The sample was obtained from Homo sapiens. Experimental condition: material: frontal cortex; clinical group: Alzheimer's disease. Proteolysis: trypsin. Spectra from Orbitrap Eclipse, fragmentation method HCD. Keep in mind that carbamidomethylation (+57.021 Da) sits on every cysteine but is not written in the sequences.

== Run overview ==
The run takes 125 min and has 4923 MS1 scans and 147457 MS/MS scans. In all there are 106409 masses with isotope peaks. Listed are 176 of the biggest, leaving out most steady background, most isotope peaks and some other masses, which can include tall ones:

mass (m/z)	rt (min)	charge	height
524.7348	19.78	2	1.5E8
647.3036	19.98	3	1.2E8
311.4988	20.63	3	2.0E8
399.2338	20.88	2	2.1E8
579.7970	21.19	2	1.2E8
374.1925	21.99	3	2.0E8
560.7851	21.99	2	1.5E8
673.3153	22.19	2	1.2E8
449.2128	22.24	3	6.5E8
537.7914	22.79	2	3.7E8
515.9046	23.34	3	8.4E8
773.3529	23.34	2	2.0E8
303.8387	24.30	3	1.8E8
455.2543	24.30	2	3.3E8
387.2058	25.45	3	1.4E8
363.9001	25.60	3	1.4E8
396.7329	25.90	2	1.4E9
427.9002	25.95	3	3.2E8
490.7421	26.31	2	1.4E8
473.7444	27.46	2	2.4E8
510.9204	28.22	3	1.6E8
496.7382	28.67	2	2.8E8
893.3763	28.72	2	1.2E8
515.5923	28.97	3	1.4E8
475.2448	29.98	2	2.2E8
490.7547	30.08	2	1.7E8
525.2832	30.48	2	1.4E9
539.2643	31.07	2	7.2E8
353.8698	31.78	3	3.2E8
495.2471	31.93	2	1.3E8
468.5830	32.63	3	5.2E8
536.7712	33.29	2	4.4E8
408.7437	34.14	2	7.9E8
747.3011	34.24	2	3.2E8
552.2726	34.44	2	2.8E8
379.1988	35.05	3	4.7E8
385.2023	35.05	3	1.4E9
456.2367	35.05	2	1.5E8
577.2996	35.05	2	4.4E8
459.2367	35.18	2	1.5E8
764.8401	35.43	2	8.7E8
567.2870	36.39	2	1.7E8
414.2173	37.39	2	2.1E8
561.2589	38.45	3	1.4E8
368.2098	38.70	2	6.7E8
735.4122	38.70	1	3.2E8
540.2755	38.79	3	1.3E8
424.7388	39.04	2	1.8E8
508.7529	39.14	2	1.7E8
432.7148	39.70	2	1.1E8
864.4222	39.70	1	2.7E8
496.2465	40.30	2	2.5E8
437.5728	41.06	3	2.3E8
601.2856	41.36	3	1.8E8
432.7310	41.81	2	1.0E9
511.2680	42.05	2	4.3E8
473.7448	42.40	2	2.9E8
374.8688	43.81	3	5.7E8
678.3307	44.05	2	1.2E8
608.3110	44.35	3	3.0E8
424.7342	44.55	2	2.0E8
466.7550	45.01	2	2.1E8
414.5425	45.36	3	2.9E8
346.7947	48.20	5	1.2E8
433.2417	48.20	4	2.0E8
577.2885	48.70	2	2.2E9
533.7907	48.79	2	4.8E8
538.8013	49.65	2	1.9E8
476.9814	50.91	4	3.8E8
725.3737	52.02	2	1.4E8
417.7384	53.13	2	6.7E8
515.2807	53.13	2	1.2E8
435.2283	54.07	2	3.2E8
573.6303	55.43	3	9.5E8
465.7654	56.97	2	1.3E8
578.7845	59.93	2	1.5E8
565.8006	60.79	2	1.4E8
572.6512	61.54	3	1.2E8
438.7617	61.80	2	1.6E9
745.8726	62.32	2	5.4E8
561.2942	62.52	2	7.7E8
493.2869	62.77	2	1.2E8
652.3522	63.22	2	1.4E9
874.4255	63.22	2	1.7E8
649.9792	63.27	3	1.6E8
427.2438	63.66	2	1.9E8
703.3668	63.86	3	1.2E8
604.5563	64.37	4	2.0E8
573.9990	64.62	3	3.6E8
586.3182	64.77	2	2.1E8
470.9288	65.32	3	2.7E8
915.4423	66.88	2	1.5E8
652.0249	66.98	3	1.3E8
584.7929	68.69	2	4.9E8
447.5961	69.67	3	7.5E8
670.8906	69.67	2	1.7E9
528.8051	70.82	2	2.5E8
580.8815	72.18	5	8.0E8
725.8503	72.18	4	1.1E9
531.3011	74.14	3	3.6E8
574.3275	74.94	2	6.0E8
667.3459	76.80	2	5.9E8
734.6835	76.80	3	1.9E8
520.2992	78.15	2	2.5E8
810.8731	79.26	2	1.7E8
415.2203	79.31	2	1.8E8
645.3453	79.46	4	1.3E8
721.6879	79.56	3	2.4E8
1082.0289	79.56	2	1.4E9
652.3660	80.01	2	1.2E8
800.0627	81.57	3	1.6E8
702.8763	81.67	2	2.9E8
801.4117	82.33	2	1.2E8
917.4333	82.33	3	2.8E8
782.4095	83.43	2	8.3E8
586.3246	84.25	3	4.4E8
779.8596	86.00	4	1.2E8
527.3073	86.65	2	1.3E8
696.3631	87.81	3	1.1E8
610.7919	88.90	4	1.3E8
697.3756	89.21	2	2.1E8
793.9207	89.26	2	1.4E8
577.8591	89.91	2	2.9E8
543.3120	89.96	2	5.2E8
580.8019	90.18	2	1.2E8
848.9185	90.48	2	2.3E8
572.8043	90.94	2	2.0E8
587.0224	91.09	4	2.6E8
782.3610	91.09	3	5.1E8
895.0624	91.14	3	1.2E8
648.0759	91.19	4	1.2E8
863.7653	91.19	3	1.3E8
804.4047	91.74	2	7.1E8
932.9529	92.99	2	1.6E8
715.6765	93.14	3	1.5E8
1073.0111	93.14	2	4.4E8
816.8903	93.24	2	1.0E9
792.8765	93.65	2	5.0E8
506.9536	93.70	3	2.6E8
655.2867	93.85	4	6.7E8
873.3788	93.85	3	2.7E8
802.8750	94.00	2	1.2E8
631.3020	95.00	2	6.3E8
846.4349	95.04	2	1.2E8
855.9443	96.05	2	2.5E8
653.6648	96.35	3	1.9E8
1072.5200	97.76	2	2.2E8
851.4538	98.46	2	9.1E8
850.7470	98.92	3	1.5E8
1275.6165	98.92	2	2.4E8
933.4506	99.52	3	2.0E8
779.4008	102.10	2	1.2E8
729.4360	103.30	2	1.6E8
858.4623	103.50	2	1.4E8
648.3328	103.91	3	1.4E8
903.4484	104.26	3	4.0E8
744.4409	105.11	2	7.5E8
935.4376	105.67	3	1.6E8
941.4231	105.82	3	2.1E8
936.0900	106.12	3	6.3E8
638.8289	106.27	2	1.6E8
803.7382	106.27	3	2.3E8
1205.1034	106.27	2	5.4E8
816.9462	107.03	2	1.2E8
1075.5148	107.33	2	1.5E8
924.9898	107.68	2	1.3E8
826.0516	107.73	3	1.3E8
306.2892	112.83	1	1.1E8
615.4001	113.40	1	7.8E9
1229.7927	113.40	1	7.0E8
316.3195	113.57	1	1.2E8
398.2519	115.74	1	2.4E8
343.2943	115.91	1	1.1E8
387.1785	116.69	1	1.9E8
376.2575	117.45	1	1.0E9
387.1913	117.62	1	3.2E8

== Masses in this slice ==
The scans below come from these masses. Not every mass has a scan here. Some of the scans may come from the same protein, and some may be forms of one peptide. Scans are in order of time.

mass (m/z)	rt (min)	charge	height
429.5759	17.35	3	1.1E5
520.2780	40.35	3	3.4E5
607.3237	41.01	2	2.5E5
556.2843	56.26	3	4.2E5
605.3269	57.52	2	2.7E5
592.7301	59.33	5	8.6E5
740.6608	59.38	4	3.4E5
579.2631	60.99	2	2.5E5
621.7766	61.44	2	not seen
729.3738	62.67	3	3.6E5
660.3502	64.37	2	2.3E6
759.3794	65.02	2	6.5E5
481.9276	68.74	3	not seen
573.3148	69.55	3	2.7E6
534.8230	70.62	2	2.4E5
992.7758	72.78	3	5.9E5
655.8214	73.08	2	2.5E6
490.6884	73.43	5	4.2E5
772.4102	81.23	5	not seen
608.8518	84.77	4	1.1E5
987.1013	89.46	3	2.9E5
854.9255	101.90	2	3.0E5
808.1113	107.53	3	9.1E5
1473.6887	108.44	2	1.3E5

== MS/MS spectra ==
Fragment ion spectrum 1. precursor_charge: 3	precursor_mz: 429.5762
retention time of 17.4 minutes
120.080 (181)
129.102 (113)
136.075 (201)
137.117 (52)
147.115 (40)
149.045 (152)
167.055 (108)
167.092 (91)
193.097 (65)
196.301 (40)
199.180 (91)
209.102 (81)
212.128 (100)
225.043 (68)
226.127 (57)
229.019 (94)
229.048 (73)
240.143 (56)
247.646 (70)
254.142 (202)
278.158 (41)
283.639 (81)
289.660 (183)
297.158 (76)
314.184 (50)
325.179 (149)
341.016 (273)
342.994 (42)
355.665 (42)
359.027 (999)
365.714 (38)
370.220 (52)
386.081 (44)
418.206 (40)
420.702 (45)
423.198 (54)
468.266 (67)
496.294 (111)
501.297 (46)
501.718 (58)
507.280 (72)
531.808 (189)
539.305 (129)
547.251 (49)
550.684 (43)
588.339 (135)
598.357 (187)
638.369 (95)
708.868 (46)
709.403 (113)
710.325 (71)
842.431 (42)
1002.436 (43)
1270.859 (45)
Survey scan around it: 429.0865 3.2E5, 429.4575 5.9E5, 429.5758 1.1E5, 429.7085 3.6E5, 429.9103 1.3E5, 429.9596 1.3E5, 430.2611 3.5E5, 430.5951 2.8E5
Marked peaks:
468.27	y4
539.31	y5
638.37	y6
709.40	y7
370.22	b3
507.28	b4
254.14	b4^2
289.66	b5^2
325.18	b6^2
226.13	y4-NH3^2
120.08	b2-NH3^2
365.71	b7-H2O^2
Candidate peptides:
* RVNHAAVAVGHR	confident, 99%
From: Kelch domain-containing protein 3 (KLHDC3, Q9BQ90)

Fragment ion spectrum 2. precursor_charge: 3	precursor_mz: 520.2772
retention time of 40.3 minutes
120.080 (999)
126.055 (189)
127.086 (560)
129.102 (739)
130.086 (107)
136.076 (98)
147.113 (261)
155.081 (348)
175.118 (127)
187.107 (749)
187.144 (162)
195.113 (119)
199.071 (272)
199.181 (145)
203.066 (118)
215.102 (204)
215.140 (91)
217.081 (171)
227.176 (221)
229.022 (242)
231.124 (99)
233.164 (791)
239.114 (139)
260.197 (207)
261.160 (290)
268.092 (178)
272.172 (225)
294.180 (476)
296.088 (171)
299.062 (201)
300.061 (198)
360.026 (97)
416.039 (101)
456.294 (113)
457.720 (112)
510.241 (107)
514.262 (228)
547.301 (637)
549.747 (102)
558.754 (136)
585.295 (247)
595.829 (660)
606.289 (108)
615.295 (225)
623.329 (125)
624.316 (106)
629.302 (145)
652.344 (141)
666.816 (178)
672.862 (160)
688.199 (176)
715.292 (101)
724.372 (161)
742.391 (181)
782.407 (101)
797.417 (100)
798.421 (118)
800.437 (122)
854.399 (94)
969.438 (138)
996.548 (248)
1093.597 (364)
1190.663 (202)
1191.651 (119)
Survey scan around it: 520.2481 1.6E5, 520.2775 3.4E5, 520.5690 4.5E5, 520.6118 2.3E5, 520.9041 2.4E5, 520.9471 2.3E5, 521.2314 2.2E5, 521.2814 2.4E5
Marked peaks:
175.12	y1
272.17	y2
585.30	y5
800.44	y7
996.55	y9
1093.60	y10
547.30	y10^2
1190.66	y11
595.83	y11^2
672.86	y13^2
215.10	b2
782.41	y7-H2O
187.11	a2
294.18	int PPV
Candidate peptides:
* DVGPPPPVSKPSEPR	confident, 99%
From: Pyruvate dehydrogenase protein X component, mitochondrial (PDHX, O00330)

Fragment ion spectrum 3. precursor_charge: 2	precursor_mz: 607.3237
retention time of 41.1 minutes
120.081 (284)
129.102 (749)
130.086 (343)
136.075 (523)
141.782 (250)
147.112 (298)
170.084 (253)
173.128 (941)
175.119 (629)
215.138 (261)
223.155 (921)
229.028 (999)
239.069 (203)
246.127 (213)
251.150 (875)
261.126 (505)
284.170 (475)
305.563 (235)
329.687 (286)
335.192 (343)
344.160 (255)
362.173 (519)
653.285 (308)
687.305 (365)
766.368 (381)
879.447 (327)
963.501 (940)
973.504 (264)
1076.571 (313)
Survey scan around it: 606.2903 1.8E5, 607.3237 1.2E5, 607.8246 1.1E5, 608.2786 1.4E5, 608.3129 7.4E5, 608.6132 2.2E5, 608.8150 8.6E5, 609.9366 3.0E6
Marked peaks:
147.11	y1
335.19	y3
963.50	y9
1076.57	y10
251.15	b2
653.29	b6
766.37	b7
879.45	b8
129.10	y1-H2O
130.09	y1-NH3
329.69	y6-H2O^2
223.16	a2
Candidate peptides:
* HLGTEDIISTK	confident, 99%
From: Sacsin (SACS, Q9NZJ4)

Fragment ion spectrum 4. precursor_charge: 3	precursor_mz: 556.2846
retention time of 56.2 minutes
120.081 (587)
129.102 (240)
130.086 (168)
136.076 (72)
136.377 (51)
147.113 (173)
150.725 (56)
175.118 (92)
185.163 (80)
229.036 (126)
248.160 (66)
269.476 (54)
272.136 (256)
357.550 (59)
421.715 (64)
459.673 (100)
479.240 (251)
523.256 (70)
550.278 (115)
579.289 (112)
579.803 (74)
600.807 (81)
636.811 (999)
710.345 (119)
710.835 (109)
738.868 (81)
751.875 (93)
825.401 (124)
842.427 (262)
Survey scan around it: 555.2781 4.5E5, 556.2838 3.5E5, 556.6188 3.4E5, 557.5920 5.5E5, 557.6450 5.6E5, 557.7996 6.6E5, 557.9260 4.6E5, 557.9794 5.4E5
Marked peaks:
147.11	y1
248.16	y2
825.40	y7
272.14	b4^2
479.24	b8^2
636.81	b11^2
710.35	b12^2
129.10	y1-H2O
130.09	y1-NH3
550.28	p-H2O^3
120.08	imm. F
Candidate peptides:
* RRDDISVDSLDFTK	confident, 99%
From: Serine/threonine-protein phosphatase 2A 55 kDa regulatory subunit B gamma isoform (PPP2R2C, Q9Y2T4)

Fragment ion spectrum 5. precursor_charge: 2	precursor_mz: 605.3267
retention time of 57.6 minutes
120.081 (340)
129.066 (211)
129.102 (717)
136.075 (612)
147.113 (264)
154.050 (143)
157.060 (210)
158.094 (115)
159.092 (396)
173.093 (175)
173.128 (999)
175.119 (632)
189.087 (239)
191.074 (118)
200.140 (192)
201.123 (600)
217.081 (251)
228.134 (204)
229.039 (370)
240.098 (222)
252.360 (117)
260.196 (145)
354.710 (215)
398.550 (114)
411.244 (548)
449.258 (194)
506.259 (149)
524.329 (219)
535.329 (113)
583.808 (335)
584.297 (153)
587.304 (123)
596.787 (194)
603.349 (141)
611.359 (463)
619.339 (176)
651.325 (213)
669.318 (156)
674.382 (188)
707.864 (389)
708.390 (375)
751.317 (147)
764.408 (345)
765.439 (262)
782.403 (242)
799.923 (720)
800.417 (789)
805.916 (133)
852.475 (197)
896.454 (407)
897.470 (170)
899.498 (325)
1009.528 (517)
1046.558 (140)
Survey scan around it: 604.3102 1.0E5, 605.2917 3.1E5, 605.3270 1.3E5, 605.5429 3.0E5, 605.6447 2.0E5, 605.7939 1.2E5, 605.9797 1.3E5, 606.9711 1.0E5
Marked peaks:
147.11	y1
506.26	y5
619.34	y6
782.40	y7
896.45	y8
1009.53	y9
201.12	b2
129.10	y1-H2O
173.13	a2
136.08	imm. Y
Candidate peptides:
* TVLNYLQSSGK	confident, 99%
From: Sacsin (SACS, Q9NZJ4)

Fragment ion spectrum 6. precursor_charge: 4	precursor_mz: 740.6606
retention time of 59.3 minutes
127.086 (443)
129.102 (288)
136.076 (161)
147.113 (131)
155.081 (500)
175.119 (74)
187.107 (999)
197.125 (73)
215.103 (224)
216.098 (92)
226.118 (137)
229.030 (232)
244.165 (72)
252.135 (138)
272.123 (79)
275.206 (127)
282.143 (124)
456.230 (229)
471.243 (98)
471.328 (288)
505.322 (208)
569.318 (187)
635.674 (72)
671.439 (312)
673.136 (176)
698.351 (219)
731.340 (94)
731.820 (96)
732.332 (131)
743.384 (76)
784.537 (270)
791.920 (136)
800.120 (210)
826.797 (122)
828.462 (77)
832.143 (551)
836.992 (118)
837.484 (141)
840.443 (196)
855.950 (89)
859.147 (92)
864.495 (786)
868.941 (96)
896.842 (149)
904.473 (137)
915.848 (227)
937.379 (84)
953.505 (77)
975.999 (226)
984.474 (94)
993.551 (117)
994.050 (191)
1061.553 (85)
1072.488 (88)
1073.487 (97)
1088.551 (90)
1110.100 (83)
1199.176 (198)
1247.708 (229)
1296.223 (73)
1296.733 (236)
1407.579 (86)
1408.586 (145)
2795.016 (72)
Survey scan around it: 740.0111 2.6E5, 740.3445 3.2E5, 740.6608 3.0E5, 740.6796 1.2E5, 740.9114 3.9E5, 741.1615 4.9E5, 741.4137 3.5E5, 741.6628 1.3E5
Against scan 2, this peptide measures about 1400.80 Da heavier. The peaks in common include that scan's b2. Shifted by that mass, divided by the ion's charge: scan 2's y10^2 to 1247.71 (y23^2 here), y11^2 to 1296.22 (y24^2 here).
Marked peaks:
147.11	y1
275.21	y2
471.33	y4
671.44	y6
784.54	y7
505.32	y9^2
836.99	y15^2
993.55	y18^2
1199.18	y22^2
1247.71	y23^2
832.14	y23^3
1296.22	y24^2
864.50	y24^3
896.84	y25^3
915.85	y26^3
215.10	b2
272.12	b3
976.00	b19^2
1088.55	b21^2
129.10	y1-H2O
828.46	y15-NH3^2
187.11	a2
127.09	int GP-CO
155.08	int GP
226.12	int PQ
252.14	int GPP
282.14	int PSP
994.05	y18^2 M+1
Candidate peptides:
* DVGPPPPVSKPSEPRPSPEPQISIPVKK	probable, 90%
From: Pyruvate dehydrogenase protein X component, mitochondrial (PDHX, O00330)

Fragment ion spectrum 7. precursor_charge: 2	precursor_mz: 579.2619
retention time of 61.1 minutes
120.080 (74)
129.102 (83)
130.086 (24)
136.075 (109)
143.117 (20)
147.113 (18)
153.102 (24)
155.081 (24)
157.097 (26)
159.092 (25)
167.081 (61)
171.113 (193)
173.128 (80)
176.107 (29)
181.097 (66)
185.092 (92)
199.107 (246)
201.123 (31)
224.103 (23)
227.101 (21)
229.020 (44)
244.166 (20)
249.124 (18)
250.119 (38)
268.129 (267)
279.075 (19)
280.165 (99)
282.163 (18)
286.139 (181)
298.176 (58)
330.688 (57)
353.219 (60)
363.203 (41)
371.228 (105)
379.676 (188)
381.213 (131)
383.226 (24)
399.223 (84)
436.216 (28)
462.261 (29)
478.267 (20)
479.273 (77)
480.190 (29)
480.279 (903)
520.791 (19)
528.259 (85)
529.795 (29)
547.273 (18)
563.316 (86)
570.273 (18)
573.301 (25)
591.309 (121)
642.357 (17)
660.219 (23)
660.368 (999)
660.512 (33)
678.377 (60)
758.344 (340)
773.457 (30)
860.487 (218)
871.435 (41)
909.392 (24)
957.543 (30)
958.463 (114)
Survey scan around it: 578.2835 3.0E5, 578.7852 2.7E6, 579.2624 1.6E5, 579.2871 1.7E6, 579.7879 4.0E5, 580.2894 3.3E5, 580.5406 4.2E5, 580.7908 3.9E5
Marked peaks: no ion series assigned
Candidate peptides: unassigned

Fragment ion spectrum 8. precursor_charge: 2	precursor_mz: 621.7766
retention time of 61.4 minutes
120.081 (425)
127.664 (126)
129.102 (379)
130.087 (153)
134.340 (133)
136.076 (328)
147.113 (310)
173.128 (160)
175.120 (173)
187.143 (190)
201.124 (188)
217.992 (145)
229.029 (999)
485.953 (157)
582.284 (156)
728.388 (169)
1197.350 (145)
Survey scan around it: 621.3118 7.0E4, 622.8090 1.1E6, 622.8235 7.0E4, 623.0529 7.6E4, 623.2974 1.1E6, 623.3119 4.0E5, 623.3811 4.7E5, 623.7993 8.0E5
Marked peaks: no ion series assigned
Candidate peptides: unknown

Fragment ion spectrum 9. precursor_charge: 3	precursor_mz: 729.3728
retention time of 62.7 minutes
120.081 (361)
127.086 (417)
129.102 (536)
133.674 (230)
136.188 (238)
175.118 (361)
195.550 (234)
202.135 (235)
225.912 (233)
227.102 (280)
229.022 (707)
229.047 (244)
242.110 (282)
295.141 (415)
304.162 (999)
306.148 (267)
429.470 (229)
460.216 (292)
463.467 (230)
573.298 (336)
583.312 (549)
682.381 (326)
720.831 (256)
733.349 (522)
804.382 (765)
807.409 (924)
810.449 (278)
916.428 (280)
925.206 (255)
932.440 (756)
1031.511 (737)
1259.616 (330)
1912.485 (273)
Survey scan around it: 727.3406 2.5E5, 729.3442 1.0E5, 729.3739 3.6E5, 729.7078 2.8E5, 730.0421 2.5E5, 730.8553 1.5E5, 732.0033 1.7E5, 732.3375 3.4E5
Marked peaks:
175.12	y1
304.16	y2
733.35	y6
804.38	y7
932.44	y8
1031.51	y9
1259.62	y11
807.41	y14^2
242.11	b3
460.22	b5
573.30	b6
295.14	b4-H2O
127.09	a2
227.10	int PE
120.08	imm. F
Candidate peptides:
* GPSAFIPEKEVVQANTVDER	confident, 99%
From: Sestrin-3 (SESN3, P58005)

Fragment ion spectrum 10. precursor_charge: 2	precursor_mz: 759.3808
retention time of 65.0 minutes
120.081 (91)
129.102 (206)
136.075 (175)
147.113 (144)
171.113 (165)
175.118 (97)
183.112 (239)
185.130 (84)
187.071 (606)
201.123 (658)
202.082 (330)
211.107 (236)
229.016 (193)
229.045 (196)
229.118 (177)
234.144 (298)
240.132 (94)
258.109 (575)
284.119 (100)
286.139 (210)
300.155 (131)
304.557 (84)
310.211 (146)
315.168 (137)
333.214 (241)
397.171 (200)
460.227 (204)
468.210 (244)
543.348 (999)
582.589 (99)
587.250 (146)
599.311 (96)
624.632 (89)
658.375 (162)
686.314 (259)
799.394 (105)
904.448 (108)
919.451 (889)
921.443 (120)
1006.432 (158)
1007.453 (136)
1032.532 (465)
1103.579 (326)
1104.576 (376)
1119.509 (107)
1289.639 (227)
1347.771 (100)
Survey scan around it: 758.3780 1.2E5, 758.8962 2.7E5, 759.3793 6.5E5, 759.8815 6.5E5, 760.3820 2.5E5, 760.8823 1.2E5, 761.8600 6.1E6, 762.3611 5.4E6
Marked peaks:
147.11	y1
234.14	y2
333.21	y3
543.35	y5
658.38	y6
919.45	y8
460.23	y8^2
1032.53	y9
1103.58	y10
1289.64	y12
229.12	b2
286.14	b3
129.10	y1-H2O
211.11	b2-H2O
397.17	b4-H2O
468.21	b5-H2O
201.12	a2
185.13	int AI
187.07	int GE
258.11	int GEA
310.21	int PLV
1104.58	y10 M+1
Candidate peptides:
* EVGEAICTDPLVSK	confident, 99%
From: Succinate-semialdehyde dehydrogenase, mitochondrial (ALDH5A1, P51649)

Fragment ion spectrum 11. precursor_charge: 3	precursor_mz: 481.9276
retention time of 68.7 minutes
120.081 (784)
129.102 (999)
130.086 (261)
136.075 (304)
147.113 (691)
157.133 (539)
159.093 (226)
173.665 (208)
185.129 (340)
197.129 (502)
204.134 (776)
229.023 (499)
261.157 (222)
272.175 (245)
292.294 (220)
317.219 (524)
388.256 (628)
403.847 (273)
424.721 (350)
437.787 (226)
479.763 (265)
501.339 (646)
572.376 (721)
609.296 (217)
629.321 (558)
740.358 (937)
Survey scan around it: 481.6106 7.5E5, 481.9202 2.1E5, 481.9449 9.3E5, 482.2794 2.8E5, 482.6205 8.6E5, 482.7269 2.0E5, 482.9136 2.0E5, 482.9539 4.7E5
Marked peaks: no ion series assigned
Candidate peptides: not identified

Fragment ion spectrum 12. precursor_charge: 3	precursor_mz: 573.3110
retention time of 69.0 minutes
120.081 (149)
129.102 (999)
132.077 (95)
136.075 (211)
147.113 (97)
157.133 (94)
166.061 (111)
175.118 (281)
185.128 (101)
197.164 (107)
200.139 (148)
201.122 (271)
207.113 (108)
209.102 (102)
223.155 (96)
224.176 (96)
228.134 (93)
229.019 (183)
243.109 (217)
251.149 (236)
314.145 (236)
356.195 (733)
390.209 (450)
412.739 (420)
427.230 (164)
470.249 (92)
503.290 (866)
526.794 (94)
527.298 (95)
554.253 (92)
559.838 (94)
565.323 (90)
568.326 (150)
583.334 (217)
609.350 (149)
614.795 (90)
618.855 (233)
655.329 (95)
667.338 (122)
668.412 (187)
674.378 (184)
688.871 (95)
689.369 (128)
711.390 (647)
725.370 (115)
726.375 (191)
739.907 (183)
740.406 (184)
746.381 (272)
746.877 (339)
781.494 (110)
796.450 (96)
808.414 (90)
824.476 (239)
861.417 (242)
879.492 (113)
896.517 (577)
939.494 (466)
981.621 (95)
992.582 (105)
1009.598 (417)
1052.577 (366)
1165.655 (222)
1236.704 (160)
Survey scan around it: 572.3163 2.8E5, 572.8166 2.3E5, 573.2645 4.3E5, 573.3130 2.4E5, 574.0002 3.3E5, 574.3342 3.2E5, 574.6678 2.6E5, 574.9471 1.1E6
Marked peaks:
147.11	y1
503.29	y5
185.13	b2
824.48	b8
412.74	b8^2
1052.58	b10
526.79	b10^2
129.10	y1-H2O
157.13	a2
136.08	imm. Y
527.30	b10^2 M+1
Candidate peptides:
* IALARNNAEVYGIADK	unlikely, 30%
From: Trimethylguanosine synthase (TGS1, Q96RS0), if the peptide is right
Probable second peptide in the scan: KLNQALLDLHALGSAR (3+), giving y1 175.12, y4 390.21, b6 668.41, y7 711.39, b7 781.49, b8 896.52, y9 939.49, b9 1009.60, y12 1236.70

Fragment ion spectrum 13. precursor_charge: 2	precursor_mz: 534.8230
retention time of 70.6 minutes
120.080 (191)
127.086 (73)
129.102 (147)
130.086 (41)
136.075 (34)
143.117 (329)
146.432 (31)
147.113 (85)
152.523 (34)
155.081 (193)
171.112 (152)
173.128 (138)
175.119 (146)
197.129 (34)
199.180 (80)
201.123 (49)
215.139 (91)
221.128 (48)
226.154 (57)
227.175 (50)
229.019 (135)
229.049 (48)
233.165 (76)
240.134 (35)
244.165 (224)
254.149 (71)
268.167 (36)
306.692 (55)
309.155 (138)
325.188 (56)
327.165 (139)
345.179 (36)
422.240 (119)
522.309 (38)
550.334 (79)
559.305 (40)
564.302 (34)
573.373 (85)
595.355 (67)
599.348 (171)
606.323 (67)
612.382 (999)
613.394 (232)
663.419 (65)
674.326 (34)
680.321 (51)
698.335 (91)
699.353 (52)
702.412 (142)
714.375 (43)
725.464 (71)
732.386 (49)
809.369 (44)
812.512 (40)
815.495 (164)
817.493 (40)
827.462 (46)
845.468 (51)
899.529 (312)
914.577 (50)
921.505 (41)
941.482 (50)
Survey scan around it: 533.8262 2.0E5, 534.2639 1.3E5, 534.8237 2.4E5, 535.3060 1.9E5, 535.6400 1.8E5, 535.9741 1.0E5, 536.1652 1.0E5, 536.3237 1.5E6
Marked peaks:
175.12	y1
573.37	y5
702.41	y6
815.50	y7
914.58	y8
155.08	b2
254.15	b3
595.36	b6
127.09	a2
226.15	a3
Candidate peptides:
* GPVLEVIVSR	confident, 99%
From: Activating signal cointegrator 1 complex subunit 3 (ASCC3, Q8N3C0)
Probable second peptide in the scan: KLPPGGIPGIDLSDPK (3+), giving y1 147.11, y2 244.17, b6 550.33, y5 559.31, b7 663.42, b9 817.49

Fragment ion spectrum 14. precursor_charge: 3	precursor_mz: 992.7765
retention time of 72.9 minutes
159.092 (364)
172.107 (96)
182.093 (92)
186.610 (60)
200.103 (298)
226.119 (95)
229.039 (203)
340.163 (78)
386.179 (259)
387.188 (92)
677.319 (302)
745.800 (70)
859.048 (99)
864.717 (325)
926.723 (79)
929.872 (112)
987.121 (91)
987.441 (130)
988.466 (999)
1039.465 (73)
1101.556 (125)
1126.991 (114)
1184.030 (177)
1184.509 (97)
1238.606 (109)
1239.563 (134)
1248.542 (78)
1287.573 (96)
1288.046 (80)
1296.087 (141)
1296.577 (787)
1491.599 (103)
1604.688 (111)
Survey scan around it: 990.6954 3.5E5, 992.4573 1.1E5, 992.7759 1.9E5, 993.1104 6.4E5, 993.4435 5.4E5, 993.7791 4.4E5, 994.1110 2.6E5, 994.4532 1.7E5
Marked peaks:
677.32	y6
988.47	y9
1101.56	y10
1238.61	y11
1039.47	y19^2
1296.09	y24^2
200.10	b2
386.18	b3
987.44	y18-NH3^2
1287.57	y24-NH3^2
182.09	b2-H2O
929.87	b17-NH3^2
172.11	a2
226.12	int PQ
340.16	int PQN
159.09	imm. W
Candidate peptides:
* QAWPQNSSSCGTEGTFHLPVDTGTENR	probable, 90%
From: Protein FAM168A (FAM168A, Q92567)

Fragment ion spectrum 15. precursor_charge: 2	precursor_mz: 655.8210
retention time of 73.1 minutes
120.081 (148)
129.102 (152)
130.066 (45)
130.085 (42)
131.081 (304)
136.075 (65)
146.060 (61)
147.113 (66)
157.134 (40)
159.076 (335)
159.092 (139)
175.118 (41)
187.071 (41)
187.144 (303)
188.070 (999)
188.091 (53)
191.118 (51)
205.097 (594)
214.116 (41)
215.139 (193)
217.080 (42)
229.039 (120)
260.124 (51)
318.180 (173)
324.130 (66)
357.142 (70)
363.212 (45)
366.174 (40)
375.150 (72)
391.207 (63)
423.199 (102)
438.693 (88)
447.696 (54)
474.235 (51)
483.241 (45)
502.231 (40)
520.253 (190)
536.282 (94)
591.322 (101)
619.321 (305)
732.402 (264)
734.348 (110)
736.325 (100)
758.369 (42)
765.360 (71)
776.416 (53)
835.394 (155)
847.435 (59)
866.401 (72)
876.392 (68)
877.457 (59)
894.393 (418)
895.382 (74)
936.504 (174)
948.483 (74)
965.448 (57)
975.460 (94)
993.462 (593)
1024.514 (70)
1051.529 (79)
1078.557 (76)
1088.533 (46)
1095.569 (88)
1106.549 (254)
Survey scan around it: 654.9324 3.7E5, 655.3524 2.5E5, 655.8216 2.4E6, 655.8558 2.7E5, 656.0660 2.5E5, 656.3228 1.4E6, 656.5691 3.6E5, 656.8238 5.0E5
Marked peaks: no ion series assigned
Candidate peptides: unassigned

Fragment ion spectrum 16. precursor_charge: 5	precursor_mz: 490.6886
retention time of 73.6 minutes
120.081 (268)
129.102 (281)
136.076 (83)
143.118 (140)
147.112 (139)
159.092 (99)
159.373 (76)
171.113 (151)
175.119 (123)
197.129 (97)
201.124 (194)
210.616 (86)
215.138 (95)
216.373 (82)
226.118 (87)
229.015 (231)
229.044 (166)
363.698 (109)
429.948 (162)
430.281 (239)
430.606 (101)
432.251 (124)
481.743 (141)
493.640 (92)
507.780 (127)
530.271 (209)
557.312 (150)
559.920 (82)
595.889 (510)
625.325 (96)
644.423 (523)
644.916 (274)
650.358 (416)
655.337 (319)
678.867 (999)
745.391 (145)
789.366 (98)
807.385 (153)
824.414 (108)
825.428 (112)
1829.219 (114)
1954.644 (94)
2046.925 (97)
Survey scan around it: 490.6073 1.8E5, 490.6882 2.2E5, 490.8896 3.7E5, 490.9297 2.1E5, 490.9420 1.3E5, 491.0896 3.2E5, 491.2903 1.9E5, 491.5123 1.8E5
Marked peaks:
175.12	y1
595.89	y10^2
644.42	y11^2
429.95	y11^3
824.41	b8
678.87	b13^2
807.39	b8-NH3
120.08	imm. F
430.28	y11^3 M+1
Candidate peptides:
* QIHPGFGSLPQPPLTLKPIRPR	possible, 60%
From: Early growth response protein 3 (EGR3, Q06889), if the peptide is right

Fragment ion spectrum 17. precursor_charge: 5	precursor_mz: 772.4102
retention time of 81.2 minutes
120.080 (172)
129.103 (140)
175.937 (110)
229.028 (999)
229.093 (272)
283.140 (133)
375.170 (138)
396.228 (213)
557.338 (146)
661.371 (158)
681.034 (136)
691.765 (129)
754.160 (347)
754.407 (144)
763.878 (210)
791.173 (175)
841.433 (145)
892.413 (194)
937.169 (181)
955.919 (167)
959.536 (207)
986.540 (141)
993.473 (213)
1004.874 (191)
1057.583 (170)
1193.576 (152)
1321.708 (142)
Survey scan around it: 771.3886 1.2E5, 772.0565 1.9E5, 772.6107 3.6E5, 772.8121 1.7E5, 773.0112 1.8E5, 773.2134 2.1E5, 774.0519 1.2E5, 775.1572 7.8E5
Marked peaks:
557.34	y5
396.23	y7^2
959.54	y9
661.37	y13^2
1004.87	y29^3
229.09	b3
120.08	imm. F
Candidate peptides:
* GGNVGINSFGFGGSNVHIILRPNTQPPPAPAPHATLPR	possible, 60%
From: Fatty acid synthase (FASN, P49327), if the peptide is right

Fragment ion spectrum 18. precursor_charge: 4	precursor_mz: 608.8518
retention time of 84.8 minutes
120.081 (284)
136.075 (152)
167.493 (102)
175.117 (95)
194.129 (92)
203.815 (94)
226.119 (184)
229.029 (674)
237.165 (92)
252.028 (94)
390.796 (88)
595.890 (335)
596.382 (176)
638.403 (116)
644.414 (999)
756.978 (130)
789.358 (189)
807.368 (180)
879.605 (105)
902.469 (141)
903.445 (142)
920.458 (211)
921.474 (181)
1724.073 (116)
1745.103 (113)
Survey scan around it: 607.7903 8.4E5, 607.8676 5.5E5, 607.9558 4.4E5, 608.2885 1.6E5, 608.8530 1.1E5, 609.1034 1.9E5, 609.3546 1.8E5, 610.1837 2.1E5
Marked peaks:
175.12	y1
638.40	y5
879.61	y7
595.89	y10^2
644.41	y11^2
756.98	y13^2
807.37	b8
920.46	b9
789.36	b8-H2O
902.47	b9-H2O
903.45	b9-NH3
226.12	int PQ
120.08	imm. F
Candidate peptides:
* (pyro)-QIHPGFGSLPQPPLTLKPIRPR	probable, 90%
From: Early growth response protein 3 (EGR3, Q06889)

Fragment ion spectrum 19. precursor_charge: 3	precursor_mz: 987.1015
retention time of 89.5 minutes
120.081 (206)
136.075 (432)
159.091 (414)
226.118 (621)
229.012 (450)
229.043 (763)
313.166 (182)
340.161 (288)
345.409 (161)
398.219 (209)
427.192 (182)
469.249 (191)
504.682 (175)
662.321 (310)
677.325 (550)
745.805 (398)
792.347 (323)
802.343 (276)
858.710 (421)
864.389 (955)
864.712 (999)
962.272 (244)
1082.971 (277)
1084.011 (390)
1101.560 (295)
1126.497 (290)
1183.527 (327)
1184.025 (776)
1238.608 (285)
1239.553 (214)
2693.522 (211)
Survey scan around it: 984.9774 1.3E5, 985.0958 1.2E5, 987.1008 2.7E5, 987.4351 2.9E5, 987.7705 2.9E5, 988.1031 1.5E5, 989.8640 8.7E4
Relative to scan 14, the neutral mass is about 17.03 Da lighter. The peaks in common include that scan's y6, y10 and y11.
Marked peaks:
677.33	y6
792.35	y7
1101.56	y10
1238.61	y11
1082.97	y20^2
1126.50	y21^2
1183.53	y22^2
864.39	y24^3
1184.03	b22-NH3^2
340.16	int PQN
398.22	int FHL
427.19	int PQNS
120.08	imm. F
159.09	imm. W
Candidate peptides:
* (pyro)-QAWPQNSSSCGTEGTFHLPVDTGTENR	probable, 90%
From: Protein FAM168A (FAM168A, Q92567)

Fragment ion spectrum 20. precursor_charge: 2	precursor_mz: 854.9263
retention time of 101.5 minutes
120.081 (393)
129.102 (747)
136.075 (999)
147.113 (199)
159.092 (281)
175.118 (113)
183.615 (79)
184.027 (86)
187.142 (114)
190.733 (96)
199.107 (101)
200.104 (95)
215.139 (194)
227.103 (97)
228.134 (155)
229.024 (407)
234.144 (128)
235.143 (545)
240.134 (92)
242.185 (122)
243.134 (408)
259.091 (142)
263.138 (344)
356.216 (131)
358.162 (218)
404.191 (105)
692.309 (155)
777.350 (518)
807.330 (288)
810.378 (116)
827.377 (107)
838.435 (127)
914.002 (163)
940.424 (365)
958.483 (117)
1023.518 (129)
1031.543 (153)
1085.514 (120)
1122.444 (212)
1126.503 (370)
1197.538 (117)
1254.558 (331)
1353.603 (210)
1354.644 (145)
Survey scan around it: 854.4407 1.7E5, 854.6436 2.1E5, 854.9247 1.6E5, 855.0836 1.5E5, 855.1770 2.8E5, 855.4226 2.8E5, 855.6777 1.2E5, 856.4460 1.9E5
Marked peaks:
175.12	y1
777.35	y6
940.42	y7
1126.50	y8
1254.56	y9
1353.60	y10
243.13	b2
356.22	b3
215.14	a2
228.13	int VQ
120.08	imm. F
136.08	imm. Y
159.09	imm. W
Candidate peptides:
* ELIVQWYPFDENR	likely, 80%
From: Sacsin (SACS, Q9NZJ4), if the peptide is right

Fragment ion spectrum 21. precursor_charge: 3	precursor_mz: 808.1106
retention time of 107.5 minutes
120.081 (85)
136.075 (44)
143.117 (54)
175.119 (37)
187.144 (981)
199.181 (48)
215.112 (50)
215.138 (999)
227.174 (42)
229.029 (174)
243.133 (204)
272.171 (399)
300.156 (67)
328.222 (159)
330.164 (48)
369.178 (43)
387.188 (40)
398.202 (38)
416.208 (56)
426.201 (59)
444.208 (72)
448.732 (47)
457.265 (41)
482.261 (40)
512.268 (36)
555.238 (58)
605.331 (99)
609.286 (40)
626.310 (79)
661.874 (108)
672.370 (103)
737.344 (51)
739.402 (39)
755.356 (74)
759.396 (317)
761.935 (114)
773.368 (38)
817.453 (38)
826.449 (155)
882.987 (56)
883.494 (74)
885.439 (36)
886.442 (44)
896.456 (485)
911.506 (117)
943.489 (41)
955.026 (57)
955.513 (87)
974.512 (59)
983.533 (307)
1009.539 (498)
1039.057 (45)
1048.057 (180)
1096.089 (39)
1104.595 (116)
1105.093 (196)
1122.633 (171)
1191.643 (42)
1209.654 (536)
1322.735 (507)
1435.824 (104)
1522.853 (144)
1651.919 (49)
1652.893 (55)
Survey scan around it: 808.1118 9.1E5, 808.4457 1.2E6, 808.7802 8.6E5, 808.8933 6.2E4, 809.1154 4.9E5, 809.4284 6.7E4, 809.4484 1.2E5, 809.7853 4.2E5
Marked peaks:
175.12	y1
272.17	y2
672.37	y6
759.40	y7
896.46	y8
448.73	y8^2
1009.54	y9
1122.63	y10
1209.65	y11
605.33	y11^2
1322.74	y12
661.87	y12^2
1435.82	y13
1522.85	y14
761.94	y14^2
826.45	y15^2
882.99	y16^2
911.51	y17^2
955.03	y18^2
983.53	y19^2
1048.06	y20^2
1104.60	y21^2
215.14	b2
328.22	b3
457.27	b4
1191.64	y11-H2O
817.45	y15-H2O^2
1039.06	y20-H2O^2
1096.09	y21-NH3^2
187.14	a2
199.18	int LL-CO
227.17	int LL
243.13	int LE
300.16	int LEG
330.16	int LES
387.19	int LEGS
883.49	y16^2 M+1
1105.09	y21^2 M+1
Candidate peptides:
* TLLEGSGLESIISIIHSSLAEPR	confident, 99%
From: Fatty acid synthase (FASN, P49327)

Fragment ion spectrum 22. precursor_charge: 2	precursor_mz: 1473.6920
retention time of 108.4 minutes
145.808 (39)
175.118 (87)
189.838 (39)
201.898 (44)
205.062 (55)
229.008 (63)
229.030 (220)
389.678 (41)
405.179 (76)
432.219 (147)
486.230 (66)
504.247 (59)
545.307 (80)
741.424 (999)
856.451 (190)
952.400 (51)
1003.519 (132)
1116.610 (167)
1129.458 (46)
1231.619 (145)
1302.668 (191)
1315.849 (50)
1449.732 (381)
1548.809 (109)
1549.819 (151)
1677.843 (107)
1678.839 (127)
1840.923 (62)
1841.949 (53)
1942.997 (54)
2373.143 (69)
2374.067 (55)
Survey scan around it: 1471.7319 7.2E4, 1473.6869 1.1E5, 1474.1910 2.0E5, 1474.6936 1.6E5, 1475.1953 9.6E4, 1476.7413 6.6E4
Marked peaks:
175.12	y1
432.22	y3
545.31	y4
741.42	y6
856.45	y7
1003.52	y8
1116.61	y9
1231.62	y10
1302.67	y11
1449.73	y12
1548.81	y13
1677.84	y14
1840.92	y15
405.18	b4
504.25	b5
205.06	int GM(ox)
1549.82	y13 M+1
1678.84	y14 M+1
Candidate peptides:
* TVGM(ox)VAGDEETYEVFADLFDPVIQER	confident, 99%
From: Creatine kinase U-type, mitochondrial (CKMT1A, P12532)

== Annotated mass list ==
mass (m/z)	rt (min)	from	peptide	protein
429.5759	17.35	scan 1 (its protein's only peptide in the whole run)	RVNHAAVAVGHR	KLHDC3 (rests on one peptide)
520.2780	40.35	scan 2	DVGPPPPVSKPSEPR	PDHX
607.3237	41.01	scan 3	HLGTEDIISTK	SACS
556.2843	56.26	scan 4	RRDDISVDSLDFTK	PPP2R2C
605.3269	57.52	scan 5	TVLNYLQSSGK	SACS
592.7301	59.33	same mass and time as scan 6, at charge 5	DVGPPPPVSKPSEPRPSPEPQISIPVKK	PDHX
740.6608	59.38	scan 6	DVGPPPPVSKPSEPRPSPEPQISIPVKK	PDHX
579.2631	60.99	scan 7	not assigned	-
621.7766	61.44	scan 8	not assigned	-
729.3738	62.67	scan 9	GPSAFIPEKEVVQANTVDER	SESN3
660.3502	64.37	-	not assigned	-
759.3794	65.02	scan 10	EVGEAICTDPLVSK	ALDH5A1
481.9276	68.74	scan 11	not assigned	-
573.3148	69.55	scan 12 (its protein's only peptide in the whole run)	IALARNNAEVYGIADK (only a guess)	TGS1, if the peptide is right (rests on one peptide)
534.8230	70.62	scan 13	GPVLEVIVSR	ASCC3
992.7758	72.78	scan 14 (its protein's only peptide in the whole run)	QAWPQNSSSCGTEGTFHLPVDTGTENR	FAM168A (rests on one peptide)
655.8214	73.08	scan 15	not assigned	-
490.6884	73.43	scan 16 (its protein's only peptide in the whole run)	QIHPGFGSLPQPPLTLKPIRPR (uncertain)	EGR3, if the peptide is right (rests on one peptide)
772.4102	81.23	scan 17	GGNVGINSFGFGGSNVHIILRPNTQPPPAPAPHATLPR (uncertain)	FASN, if the peptide is right
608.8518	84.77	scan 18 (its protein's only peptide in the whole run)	(pyro)-QIHPGFGSLPQPPLTLKPIRPR	EGR3 (rests on one peptide)
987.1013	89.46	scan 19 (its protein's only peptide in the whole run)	(pyro)-QAWPQNSSSCGTEGTFHLPVDTGTENR	FAM168A (rests on one peptide)
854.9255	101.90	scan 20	ELIVQWYPFDENR (uncertain)	SACS, if the peptide is right
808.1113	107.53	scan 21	TLLEGSGLESIISIIHSSLAEPR	FASN
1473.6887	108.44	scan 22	TVGM(ox)VAGDEETYEVFADLFDPVIQER	CKMT1A

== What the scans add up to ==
- Scans 2 and 6: 2 peptides of Pyruvate dehydrogenase protein X component, mitochondrial (PDHX, O00330). These scans cover residues 146-173 of its 501 residues.
- Scans 3 and 5: 2 peptides of Sacsin (SACS, Q9NZJ4). These scans cover residues 589-599 and 3841-3851 of its 4579 residues. Scan 20 may belong here too.